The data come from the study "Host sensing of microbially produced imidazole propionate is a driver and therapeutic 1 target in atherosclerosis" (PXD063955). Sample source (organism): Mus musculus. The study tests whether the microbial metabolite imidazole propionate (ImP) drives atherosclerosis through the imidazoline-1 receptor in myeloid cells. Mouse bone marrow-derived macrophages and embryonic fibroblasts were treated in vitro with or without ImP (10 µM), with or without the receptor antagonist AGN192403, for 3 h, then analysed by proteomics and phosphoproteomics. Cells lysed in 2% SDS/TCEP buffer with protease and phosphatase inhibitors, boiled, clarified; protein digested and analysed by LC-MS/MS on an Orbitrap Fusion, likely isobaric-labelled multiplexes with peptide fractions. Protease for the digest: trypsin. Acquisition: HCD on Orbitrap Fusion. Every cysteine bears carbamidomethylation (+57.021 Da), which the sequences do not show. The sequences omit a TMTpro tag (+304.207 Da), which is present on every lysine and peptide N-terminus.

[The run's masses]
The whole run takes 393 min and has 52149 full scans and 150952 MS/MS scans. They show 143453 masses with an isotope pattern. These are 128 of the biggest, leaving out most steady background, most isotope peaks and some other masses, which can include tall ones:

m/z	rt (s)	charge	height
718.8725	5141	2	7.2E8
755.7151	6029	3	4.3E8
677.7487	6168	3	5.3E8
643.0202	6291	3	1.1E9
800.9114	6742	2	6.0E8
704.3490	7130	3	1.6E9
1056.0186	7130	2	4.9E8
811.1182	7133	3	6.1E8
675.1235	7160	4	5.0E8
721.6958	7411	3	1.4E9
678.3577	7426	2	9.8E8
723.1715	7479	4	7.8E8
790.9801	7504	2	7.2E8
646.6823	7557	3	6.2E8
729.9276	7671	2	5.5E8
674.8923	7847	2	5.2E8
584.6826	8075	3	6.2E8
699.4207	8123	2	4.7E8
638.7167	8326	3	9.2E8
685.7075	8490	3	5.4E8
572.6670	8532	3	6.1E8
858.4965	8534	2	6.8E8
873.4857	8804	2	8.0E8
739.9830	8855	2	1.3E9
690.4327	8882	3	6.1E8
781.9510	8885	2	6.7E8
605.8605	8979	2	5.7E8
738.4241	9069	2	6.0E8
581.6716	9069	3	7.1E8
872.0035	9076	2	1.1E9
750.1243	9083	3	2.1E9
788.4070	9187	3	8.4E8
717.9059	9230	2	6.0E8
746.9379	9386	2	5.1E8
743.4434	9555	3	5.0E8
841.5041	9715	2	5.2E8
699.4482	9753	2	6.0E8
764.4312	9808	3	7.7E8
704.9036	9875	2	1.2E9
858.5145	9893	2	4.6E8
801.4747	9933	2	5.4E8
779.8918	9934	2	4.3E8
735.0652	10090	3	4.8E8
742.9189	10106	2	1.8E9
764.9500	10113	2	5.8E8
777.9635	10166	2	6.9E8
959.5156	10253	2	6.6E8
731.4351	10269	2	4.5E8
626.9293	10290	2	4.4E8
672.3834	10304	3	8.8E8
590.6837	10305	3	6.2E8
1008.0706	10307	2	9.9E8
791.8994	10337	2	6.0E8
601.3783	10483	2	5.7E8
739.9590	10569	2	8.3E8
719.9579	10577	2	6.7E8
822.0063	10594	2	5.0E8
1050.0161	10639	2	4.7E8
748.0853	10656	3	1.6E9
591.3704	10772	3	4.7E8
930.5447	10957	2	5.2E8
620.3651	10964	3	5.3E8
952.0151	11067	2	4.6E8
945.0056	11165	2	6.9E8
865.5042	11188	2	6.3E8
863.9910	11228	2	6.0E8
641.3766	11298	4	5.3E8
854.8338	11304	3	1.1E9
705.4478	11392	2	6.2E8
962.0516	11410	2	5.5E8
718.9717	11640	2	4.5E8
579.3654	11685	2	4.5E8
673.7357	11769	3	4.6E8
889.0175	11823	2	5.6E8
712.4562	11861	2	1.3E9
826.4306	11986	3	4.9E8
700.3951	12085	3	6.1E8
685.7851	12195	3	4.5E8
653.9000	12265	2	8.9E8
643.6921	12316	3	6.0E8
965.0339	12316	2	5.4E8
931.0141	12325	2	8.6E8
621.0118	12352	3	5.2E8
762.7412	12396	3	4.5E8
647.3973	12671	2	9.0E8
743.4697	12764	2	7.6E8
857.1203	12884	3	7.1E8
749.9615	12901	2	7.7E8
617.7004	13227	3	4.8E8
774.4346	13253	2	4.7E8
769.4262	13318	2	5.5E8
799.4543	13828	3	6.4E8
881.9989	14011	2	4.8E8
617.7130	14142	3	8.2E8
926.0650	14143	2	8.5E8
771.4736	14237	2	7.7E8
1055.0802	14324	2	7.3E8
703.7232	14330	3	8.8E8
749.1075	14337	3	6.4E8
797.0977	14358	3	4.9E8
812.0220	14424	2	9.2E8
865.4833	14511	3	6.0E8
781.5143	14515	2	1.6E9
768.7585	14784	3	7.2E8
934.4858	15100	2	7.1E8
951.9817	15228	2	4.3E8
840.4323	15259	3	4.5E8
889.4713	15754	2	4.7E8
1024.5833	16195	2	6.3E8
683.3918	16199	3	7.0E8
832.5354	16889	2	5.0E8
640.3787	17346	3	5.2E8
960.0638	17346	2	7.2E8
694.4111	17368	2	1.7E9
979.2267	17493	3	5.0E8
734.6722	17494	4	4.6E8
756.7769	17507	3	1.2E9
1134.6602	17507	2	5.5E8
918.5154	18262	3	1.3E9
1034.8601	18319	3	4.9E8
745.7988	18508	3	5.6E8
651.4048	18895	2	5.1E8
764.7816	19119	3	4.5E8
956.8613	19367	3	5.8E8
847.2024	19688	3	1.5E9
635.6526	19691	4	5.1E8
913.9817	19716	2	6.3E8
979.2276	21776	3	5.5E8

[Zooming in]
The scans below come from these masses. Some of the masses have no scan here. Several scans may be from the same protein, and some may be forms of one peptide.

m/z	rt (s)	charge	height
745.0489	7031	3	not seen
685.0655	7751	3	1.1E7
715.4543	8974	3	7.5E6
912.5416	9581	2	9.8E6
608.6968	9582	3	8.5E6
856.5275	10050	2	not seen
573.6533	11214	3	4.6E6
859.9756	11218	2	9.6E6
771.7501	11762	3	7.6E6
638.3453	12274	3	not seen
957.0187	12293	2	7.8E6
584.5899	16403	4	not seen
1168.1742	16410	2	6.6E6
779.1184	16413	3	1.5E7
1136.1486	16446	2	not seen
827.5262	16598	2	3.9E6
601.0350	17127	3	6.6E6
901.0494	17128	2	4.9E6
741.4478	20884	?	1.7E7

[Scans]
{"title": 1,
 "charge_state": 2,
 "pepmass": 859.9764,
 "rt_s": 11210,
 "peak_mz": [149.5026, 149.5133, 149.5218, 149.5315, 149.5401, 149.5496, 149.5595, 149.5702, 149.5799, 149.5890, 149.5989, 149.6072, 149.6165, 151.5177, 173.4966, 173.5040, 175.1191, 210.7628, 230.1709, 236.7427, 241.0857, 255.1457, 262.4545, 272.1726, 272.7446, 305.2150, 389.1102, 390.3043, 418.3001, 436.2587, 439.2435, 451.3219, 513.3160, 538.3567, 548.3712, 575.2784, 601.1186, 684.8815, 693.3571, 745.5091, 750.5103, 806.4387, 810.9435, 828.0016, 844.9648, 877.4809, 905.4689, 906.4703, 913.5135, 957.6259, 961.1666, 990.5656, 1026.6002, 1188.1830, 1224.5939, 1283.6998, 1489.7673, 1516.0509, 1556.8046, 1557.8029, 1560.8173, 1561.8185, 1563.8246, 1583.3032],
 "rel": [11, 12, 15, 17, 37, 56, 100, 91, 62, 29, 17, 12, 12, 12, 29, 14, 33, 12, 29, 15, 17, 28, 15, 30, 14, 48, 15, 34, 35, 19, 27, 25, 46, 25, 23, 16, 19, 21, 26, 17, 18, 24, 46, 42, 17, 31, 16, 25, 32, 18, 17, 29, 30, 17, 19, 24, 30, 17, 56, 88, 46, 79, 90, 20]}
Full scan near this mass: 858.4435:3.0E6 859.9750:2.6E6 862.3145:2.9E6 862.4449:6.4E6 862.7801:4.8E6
Identified fragments: 175.12: y1, 272.17: y2, 513.32: y5, 913.51: y9, 1026.60: y10, 1283.70: y12, 436.26: b1, 693.36: b3, 806.44: b4, 877.48: b5, 990.57: b6, 255.15: y2-NH3, 305.22: tag ion
Candidates, best first:
1. MQELALSEGALPR (very high)

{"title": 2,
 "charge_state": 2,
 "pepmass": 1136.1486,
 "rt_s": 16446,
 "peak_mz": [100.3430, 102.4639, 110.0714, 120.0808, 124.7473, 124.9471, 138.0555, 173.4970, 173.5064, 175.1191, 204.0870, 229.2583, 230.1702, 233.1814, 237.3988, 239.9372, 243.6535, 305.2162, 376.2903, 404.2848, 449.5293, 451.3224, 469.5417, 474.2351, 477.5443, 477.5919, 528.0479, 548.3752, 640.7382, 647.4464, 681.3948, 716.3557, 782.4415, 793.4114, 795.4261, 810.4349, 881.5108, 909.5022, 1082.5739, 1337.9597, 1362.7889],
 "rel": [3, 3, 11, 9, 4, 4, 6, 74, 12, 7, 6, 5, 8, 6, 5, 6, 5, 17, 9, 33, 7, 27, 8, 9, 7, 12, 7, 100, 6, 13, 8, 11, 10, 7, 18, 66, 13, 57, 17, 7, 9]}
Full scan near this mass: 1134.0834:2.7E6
Identified fragments: 451.32: y1, 548.38: y2, 647.45: y3, 1362.79: y9, 404.28: b1, 681.39: b3, 810.43: b4, 909.50: b5, 793.41: b4-NH3, 376.29: a1, 782.44: a4, 881.51: a5, 474.24: int PTFQ, 120.08: immonium F, 305.22: tag ion
Candidates, best first:
1. VYNEVPTFQLEVPK (very high)

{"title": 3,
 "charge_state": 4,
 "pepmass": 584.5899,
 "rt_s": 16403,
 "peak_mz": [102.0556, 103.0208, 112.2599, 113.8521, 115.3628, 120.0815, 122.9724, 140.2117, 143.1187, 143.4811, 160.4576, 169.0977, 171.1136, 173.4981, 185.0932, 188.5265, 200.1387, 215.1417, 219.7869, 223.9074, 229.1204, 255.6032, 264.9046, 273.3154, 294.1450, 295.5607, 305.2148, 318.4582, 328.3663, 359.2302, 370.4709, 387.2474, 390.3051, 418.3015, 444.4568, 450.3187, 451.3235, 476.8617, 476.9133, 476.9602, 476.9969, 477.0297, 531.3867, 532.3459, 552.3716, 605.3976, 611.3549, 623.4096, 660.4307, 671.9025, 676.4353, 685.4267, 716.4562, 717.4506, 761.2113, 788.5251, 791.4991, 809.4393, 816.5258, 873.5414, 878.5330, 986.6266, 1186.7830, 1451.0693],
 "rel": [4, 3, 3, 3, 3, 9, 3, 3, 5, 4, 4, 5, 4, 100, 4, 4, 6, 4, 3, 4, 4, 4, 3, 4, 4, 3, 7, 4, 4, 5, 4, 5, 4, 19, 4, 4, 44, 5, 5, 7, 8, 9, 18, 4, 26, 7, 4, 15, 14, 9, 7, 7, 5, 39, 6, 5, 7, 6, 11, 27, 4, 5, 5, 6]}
Identified fragments: 451.32: y1, 552.37: y2, 623.41: y3, 791.50: y5, 878.53: y6, 418.30: b1, 531.39: b2, 660.43: b3, 717.45: b4, 816.53: b5, 873.54: b6, 986.63: b7, 605.40: y3-H2O, 676.44: y4-H2O, 387.25: y5-H2O^2, 390.31: a1, 788.53: a5, 143.12: int GL-CO, 169.10: int PA, 171.11: int GL, 185.09: int SP, 229.12: int LD, 102.06: immonium E, 305.21: tag ion
Candidates, best first:
1. LLEGVGLENLDSPAATK (very high)

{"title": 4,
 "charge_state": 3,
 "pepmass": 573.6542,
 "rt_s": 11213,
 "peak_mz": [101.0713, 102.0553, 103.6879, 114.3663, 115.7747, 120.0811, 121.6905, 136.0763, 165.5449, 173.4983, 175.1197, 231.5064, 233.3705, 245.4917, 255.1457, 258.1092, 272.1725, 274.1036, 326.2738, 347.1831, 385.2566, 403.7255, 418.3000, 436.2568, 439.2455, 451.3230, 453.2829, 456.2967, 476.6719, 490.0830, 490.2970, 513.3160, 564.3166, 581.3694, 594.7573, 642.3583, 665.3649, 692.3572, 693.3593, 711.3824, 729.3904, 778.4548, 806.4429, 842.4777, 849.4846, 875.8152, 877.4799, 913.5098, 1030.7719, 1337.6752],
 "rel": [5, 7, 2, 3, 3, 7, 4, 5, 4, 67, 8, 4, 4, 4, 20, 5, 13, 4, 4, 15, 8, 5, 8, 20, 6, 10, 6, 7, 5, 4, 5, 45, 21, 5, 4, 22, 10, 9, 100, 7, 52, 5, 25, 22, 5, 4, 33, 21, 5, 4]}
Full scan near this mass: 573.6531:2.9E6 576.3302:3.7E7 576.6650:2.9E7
Same neutral mass as scan 1, in a different charge state and at about the same time. Recurring here: scan 1's b1, b3, b4, b5, y1, y2, y5 and y9.
Identified fragments: 175.12: y1, 272.17: y2, 385.26: y3, 456.30: y4, 513.32: y5, 642.36: y6, 729.39: y7, 842.48: y8, 913.51: y9, 436.26: b1, 564.32: b2, 693.36: b3, 806.44: b4, 877.48: b5, 255.15: y2-NH3, 711.38: y7-H2O, 665.36: a3, 849.48: a5, 258.11: int QE, 274.10: int SEG, 101.07: immonium Q, 102.06: immonium E
Candidates, best first:
1. MQELALSEGALPR (very high)

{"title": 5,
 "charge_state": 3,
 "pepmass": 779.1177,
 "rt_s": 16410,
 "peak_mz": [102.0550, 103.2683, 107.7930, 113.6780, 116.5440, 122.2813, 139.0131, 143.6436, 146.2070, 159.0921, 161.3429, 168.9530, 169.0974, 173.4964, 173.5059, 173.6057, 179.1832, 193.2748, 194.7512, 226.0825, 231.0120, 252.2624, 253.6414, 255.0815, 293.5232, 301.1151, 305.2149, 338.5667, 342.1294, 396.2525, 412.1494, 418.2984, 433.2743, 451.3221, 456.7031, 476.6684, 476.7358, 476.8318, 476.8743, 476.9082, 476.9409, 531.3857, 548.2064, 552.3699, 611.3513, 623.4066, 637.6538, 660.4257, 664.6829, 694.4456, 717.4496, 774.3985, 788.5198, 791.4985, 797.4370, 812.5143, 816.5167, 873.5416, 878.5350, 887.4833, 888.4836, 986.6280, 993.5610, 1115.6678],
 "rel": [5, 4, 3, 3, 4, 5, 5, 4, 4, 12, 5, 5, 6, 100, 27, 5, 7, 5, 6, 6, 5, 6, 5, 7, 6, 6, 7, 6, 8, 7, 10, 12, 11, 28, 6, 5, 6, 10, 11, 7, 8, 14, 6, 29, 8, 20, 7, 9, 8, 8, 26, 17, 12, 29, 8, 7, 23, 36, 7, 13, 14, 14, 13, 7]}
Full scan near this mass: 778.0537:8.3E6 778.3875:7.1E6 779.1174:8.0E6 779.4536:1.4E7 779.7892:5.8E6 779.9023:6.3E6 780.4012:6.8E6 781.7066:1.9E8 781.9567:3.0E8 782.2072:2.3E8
Same neutral mass as scan 3, at another charge and at about the same time. The peaks in common include that scan's b5, b6, b7, y1, y2, y3, y5 and y6.
Identified fragments: 451.32: y1, 552.37: y2, 623.41: y3, 694.45: y4, 791.50: y5, 396.25: y5^2, 878.54: y6, 993.56: y7, 418.30: b1, 531.39: b2, 660.43: b3, 717.45: b4, 816.52: b5, 873.54: b6, 986.63: b7, 1115.67: b8, 788.52: a5, 102.06: immonium E, 305.21: tag ion
Candidates, best first:
1. LLEGVGLENLDSPAATK (very high)

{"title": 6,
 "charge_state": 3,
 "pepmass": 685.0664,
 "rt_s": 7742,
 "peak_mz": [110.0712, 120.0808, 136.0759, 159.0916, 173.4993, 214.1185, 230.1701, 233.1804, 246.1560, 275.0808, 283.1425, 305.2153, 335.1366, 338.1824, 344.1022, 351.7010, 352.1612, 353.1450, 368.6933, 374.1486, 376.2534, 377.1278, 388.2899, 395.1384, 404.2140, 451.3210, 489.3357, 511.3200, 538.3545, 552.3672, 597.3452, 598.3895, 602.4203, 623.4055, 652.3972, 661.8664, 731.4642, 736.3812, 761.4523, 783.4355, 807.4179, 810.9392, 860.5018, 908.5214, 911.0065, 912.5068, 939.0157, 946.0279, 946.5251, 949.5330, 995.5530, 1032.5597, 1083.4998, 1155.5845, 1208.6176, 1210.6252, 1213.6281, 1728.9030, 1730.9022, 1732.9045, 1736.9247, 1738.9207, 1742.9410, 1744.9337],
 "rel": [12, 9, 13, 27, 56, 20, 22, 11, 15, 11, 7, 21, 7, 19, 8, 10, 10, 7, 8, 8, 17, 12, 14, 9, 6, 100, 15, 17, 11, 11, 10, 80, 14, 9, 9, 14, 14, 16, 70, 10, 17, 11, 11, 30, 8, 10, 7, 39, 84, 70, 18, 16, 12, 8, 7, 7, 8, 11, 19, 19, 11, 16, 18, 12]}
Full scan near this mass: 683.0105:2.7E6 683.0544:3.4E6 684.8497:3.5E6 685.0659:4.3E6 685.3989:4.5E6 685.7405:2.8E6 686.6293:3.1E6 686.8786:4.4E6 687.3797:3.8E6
Identified fragments: 451.32: y1, 552.37: y2, 623.41: y3, 511.32: y6^2, 597.35: y8^2, 661.87: y9^2, 376.25: b1, 489.34: b2, 602.42: b3, 731.46: b4, 860.50: b5, 1032.56: b7, 305.22: tag ion
Candidates, best first:
1. AIIEEGDREIATK (very high)
Likely co-fragmented peptide: STNEAM[+15.9949]EWMNSK/3 at m/z 684.67, with 538.35: y2, 652.40: y3, 736.38: b4, 783.44: y4, 807.42: b5, 1083.50: b7

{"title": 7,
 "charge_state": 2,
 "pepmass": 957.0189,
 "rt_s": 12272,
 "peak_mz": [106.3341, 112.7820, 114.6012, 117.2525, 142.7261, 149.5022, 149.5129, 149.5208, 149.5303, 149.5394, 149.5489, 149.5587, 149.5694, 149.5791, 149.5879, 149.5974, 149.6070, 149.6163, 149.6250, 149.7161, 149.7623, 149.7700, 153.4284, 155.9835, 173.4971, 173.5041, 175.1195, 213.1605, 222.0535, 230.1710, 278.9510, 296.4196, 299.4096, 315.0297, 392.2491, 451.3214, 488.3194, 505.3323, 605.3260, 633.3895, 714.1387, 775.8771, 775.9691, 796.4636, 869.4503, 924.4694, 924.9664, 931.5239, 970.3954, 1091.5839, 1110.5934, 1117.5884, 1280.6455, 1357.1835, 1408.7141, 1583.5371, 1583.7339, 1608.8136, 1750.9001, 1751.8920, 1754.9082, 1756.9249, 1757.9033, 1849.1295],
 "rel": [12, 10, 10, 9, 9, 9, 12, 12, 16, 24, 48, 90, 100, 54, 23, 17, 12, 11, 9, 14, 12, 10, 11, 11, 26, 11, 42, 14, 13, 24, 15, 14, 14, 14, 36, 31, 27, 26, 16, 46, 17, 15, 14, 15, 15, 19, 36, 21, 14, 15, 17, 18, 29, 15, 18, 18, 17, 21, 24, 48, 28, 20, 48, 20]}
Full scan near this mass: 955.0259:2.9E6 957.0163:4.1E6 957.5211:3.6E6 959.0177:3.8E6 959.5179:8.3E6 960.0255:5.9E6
Identified fragments: 175.12: y1, 488.32: y4, 931.52: y8, 1117.59: y10, 1280.65: y11, 1408.71: y12, 392.25: b1, 505.33: b2, 633.39: b3, 796.46: b4, 1110.59: b7
Candidates, best first:
1. SLQYGEQVSEILSR (very high)

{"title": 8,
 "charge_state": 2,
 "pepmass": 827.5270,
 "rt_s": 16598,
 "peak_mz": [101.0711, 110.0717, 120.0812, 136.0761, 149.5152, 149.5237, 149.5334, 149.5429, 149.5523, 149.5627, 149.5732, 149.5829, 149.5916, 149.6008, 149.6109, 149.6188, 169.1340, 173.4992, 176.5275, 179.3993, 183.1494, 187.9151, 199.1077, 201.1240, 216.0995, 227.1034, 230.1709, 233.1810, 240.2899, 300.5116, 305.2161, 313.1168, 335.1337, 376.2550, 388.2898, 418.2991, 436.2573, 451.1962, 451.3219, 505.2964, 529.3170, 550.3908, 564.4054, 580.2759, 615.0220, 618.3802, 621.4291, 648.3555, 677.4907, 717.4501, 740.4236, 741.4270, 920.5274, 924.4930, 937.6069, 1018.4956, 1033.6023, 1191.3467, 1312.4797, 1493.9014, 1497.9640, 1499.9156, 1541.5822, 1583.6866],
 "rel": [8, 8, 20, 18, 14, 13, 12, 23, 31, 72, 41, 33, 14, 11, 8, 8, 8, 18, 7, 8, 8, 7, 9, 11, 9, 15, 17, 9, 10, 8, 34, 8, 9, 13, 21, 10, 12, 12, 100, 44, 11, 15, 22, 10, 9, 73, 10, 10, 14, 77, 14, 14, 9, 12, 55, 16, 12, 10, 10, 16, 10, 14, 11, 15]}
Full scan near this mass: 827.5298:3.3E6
Identified fragments: 451.32: y1, 564.41: y2, 677.49: y3, 937.61: y5, 376.26: b1, 505.30: b2, 618.38: b3, 717.45: b4, 136.08: immonium Y, 305.22: tag ion
Candidates, best first:
1. AELVPYLLK (very high)

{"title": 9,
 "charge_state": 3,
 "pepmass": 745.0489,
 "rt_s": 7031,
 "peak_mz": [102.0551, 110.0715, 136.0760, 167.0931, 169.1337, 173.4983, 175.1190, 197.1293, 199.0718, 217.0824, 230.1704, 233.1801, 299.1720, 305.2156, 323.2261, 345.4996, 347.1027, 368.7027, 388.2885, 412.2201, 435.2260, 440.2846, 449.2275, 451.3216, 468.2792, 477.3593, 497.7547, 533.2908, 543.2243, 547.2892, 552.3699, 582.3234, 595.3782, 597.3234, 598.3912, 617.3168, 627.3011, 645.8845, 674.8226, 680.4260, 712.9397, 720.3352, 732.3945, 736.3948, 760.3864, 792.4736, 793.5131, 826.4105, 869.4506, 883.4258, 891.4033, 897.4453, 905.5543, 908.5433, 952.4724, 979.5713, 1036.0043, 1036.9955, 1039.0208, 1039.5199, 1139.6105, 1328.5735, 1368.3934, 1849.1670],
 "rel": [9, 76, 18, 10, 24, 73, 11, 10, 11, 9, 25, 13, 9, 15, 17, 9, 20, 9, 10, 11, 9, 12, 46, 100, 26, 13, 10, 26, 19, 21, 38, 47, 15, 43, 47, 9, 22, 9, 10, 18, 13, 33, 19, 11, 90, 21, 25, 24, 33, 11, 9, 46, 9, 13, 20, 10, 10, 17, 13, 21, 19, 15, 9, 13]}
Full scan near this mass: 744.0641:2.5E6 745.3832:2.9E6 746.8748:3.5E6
Identified fragments: 451.32: y1, 598.39: y2, 792.47: y4, 905.55: y5, 533.29: y6^2, 826.41: y12^2, 883.43: y13^2, 468.28: b1, 582.32: b2, 736.39: b4, 952.47: b6, 1328.57: b9, 440.28: a1, 102.06: immonium E, 110.07: immonium H, 136.08: immonium Y, 305.22: tag ion
Candidates, best first:
1. YNPGSESECIGHFK (very high)
Likely co-fragmented peptide: YEYHPVCADLQTK/3 at m/z 744.73, with 552.37: y2, 597.32: b2, 680.43: y3, 760.39: b3, 793.51: y4, 897.45: b4, 908.54: y5, 979.57: y6, 1139.61: y7

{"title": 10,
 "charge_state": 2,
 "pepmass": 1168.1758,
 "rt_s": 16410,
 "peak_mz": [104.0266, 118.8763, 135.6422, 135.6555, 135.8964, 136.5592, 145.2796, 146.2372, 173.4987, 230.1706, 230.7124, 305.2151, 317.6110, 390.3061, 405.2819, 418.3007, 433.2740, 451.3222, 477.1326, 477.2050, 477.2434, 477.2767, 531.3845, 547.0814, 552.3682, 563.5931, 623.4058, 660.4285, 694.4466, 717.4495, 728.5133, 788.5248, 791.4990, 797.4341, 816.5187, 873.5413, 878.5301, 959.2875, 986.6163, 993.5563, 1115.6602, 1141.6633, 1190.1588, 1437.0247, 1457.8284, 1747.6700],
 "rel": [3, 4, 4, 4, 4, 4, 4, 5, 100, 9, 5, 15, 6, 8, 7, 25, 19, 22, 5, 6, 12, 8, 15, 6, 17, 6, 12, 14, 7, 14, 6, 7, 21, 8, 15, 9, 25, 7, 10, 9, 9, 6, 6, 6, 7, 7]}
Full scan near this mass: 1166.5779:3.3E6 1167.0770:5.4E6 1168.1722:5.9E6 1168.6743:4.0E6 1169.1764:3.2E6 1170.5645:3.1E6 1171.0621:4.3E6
Same neutral mass as scan 5, in a different charge state and at about the same time. Recurring here: that scan's b8, y1, y2, y3, y4, y5, y6 and y7.
Identified fragments: 451.32: y1, 552.37: y2, 623.41: y3, 694.45: y4, 791.50: y5, 878.53: y6, 993.56: y7, 418.30: b1, 531.38: b2, 660.43: b3, 717.45: b4, 816.52: b5, 873.54: b6, 986.62: b7, 1115.66: b8, 1457.83: b11, 390.31: a1, 788.52: a5, 305.22: tag ion
Candidates, best first:
1. LLEGVGLENLDSPAATK (very high)

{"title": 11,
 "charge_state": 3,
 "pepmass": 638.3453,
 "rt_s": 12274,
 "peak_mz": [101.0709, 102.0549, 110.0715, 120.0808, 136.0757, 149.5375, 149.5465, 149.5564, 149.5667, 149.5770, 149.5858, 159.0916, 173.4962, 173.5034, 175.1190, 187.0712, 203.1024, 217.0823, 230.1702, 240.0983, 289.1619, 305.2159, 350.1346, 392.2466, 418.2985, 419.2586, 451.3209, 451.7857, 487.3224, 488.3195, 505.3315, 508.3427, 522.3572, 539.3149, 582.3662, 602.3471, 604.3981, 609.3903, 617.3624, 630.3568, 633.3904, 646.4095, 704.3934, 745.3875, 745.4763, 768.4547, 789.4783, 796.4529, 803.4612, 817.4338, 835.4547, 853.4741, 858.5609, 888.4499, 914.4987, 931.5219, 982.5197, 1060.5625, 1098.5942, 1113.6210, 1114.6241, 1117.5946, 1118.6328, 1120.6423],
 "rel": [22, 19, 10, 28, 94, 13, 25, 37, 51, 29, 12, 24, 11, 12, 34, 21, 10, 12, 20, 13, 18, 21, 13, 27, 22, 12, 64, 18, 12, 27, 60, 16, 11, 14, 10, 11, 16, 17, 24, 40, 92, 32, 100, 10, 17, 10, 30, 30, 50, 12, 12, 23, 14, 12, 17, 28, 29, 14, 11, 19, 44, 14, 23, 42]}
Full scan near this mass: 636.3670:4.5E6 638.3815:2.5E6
Same neutral mass as scan 7, at another charge and at about the same time. Shared peaks include scan 7's b1, b2, b3, b4, y1, y4, y8 and y10.
Identified fragments: 175.12: y1, 488.32: y4, 617.36: y5, 704.39: y6, 803.46: y7, 931.52: y8, 1060.56: y9, 1117.59: y10, 392.25: b1, 505.33: b2, 633.39: b3, 796.45: b4, 853.47: b5, 982.52: b6, 914.50: y8-NH3, 487.32: b2-H2O, 768.45: a4, 187.07: int GE, 217.08: int SE, 350.13: int YGE, 101.07: immonium Q, 102.05: immonium E, 136.08: immonium Y, 305.22: tag ion
Candidates, best first:
1. SLQYGEQVSEILSR (high)
Likely co-fragmented peptide: LIDVLENR/2 at m/z 638.39, with 289.16: y2, 630.36: y5, 646.41: b3, 745.39: y6, 745.48: b4, 858.56: b5

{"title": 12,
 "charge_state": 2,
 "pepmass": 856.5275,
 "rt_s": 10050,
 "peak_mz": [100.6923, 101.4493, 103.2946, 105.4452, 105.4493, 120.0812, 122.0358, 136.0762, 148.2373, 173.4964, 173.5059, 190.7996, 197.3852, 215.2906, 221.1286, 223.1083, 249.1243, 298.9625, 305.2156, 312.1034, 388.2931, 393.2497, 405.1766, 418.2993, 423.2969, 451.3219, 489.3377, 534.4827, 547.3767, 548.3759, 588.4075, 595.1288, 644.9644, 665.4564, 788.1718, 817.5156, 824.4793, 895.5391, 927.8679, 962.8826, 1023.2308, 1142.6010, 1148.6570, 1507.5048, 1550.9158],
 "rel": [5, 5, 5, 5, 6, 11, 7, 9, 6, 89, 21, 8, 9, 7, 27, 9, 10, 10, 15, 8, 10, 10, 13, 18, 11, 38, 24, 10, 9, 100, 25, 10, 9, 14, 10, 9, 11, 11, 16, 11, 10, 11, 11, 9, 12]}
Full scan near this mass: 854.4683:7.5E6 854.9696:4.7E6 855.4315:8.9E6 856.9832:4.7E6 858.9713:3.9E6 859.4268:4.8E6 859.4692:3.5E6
Identified fragments: 451.32: y1, 665.46: y3, 895.54: y5, 418.30: b1, 489.34: b2, 588.41: b3, 817.52: b6, 1148.66: b9, 547.38: y2-NH3, 305.22: tag ion
Candidates, best first:
1. LAVASATETLK (very high)

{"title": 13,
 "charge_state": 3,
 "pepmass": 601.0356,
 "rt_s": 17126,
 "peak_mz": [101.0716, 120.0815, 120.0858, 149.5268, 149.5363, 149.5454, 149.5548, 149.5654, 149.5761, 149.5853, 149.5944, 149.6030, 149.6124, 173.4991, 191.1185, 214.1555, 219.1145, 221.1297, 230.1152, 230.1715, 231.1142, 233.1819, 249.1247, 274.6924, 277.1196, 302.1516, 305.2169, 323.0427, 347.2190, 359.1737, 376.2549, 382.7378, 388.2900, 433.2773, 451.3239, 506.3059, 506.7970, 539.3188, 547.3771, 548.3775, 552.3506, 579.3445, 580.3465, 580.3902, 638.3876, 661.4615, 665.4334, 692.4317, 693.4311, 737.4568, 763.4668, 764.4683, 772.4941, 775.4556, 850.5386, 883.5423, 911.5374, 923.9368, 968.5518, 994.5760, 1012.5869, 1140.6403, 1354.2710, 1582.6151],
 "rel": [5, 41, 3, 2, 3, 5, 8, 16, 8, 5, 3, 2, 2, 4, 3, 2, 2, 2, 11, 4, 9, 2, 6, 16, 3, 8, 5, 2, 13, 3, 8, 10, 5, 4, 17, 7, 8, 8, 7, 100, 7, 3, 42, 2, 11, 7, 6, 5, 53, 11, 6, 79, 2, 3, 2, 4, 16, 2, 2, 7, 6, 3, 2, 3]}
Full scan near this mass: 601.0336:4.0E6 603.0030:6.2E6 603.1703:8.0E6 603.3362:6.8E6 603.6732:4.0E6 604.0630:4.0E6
Identified fragments: 451.32: y1, 548.38: y2, 274.69: y2^2, 661.46: y3, 376.25: b1, 433.28: b2, 580.35: b3, 693.43: b4, 764.47: b5, 911.54: b6, 1012.59: b7, 1140.64: b8, 772.49: y4-NH3, 994.58: b7-H2O, 552.35: a3, 665.43: a4, 883.54: a6, 191.12: int AF-CO, 219.11: int AF, 221.13: int FT-CO, 230.12: int TQ, 231.11: int FT-H2O, 249.12: int FT, 101.07: immonium Q, 120.08: immonium F, 305.22: tag ion
Candidates, best first:
1. AGFLAFTQLPK (very high)

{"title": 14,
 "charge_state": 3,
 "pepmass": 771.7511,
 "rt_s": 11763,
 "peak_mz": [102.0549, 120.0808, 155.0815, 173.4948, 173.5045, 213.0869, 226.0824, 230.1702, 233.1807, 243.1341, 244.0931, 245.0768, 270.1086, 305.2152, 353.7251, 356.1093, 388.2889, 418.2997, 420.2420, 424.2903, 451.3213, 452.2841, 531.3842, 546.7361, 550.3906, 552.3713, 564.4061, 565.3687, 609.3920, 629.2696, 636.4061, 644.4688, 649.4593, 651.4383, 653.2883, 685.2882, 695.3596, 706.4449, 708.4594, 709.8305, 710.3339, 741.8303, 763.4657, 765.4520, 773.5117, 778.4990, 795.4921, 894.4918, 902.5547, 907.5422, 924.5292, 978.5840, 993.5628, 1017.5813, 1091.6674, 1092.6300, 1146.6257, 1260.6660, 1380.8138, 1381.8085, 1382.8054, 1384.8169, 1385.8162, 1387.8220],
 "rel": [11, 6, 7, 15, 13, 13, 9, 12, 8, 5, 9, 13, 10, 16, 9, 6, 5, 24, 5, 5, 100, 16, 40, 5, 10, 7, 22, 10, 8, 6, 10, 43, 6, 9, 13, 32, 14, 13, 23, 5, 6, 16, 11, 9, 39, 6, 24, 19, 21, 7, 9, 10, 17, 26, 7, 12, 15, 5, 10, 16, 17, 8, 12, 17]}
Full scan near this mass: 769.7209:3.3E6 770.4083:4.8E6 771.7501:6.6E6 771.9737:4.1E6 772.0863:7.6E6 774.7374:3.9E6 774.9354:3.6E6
Identified fragments: 451.32: y1, 564.41: y2, 651.44: y3, 708.46: y4, 795.49: y5, 924.53: y6, 418.30: b1, 531.38: b2, 644.47: b3, 773.51: b4, 902.55: b5, 1017.58: b6, 1146.63: b7, 1260.67: b8, 226.08: int EN-H2O, 243.13: int LE, 244.09: int EN, 245.08: int ED, 102.05: immonium E, 305.22: tag ion
Candidates, best first:
1. LLLEEDENEESGSIK (very high)

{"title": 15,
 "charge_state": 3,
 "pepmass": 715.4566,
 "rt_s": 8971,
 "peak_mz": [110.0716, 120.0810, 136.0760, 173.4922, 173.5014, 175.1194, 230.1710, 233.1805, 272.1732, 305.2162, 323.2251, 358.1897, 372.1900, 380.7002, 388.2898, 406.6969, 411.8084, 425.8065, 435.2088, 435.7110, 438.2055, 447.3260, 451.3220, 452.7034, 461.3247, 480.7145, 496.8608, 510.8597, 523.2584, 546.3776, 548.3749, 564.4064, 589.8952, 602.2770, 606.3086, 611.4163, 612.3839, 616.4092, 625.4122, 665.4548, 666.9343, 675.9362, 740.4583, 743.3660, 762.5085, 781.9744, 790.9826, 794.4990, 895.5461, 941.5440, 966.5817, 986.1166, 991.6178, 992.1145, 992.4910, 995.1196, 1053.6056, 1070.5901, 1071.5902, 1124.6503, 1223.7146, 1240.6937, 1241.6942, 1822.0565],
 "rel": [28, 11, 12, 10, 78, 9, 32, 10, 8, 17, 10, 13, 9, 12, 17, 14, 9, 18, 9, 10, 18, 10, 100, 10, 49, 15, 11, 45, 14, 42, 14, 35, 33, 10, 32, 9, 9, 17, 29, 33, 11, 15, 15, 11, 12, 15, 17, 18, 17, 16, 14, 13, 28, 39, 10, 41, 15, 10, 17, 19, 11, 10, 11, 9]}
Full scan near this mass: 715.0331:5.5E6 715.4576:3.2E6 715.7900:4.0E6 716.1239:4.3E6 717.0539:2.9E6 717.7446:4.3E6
Against scan 12, the neutral mass is about 432.31 Da heavier. The peaks in common include that scan's y1, y3 and y5.
Identified fragments: 451.32: y1, 564.41: y2, 665.45: y3, 794.50: y4, 895.55: y5, 966.58: y6, 1124.65: y8, 1223.71: y9, 425.81: b2^2, 461.32: b3^2, 510.86: b4^2, 546.38: b5^2, 589.90: b6^2, 625.41: b7^2, 675.94: b8^2, 740.46: b9^2, 790.98: b10^2, 616.41: b7-H2O^2, 666.93: b8-H2O^2, 781.97: b10-H2O^2, 305.22: tag ion
Candidates, best first:
1. KLAVASATETLK (very high)

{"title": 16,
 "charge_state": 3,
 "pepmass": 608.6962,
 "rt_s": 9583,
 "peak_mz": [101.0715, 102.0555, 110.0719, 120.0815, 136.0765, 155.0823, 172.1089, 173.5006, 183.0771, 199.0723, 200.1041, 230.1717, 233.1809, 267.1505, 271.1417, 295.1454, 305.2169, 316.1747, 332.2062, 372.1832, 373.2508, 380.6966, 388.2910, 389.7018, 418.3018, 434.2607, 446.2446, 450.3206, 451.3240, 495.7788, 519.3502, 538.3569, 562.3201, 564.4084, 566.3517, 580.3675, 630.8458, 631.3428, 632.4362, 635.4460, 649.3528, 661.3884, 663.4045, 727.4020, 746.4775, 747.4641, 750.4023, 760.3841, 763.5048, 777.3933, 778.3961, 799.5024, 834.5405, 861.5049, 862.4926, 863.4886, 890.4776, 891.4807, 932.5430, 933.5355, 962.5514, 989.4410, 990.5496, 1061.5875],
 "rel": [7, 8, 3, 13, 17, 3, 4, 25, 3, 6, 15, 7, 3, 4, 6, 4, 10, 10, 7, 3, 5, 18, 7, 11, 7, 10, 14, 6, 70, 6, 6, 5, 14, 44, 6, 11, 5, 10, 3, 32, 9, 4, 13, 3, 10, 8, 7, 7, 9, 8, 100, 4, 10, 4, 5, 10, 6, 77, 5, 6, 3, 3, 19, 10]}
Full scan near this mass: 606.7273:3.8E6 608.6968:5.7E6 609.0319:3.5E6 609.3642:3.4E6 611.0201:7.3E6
Identified fragments: 451.32: y1, 564.41: y2, 635.45: y3, 763.50: y4, 834.54: y5, 434.26: b1, 562.32: b2, 649.35: b3, 778.40: b4, 891.48: b5, 990.55: b6, 1061.59: b7, 746.48: y4-NH3, 631.34: b3-H2O, 760.38: b4-H2O, 750.40: a4, 863.49: a5, 962.55: a6, 172.11: int AQ-CO, 200.10: int AQ, 271.14: int AQA, 101.07: immonium Q, 102.06: immonium E, 305.22: tag ion
Candidates, best first:
1. EQSELVAQALK (very high)

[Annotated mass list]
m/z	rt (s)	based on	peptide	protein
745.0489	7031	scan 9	YNPGSESECIGHFK	Dnajc13
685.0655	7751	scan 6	AIIEEGDREIATK	Dnajc13
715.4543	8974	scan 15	KLAVASATETLK	Dnajc13
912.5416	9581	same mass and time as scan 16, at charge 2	EQSELVAQALK	Dnajc13
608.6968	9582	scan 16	EQSELVAQALK	Dnajc13
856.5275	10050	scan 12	LAVASATETLK	Dnajc13
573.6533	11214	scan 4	MQELALSEGALPR	Dnajc13
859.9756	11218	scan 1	MQELALSEGALPR	Dnajc13
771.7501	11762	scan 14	LLLEEDENEESGSIK	Dnajc13
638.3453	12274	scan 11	SLQYGEQVSEILSR	Dnajc13
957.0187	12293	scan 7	SLQYGEQVSEILSR	Dnajc13
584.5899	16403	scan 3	LLEGVGLENLDSPAATK	Dnajc13
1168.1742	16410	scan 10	LLEGVGLENLDSPAATK	Dnajc13
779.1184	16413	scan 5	LLEGVGLENLDSPAATK	Dnajc13
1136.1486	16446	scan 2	VYNEVPTFQLEVPK	Dnajc13
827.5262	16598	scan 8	AELVPYLLK	Dnajc13
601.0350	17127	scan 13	AGFLAFTQLPK	Dnajc13
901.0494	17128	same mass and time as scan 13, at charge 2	AGFLAFTQLPK	Dnajc13
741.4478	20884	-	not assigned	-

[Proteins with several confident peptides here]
- Scans 1, 2, 3, 4, 5, 6, 7, 8, 9, 10, 11, 12, 13, 14, 15 and 16: 12 peptides of DnaJ heat shock protein family (Hsp40) member C13 (Dnajc13, D4AFX7). These scans cover residues 440-450, 587-612, 839-853, 1625-1636, 1700-1713, 1767-1780, 2125-2161 and 2174-2187 of its 2248 residues.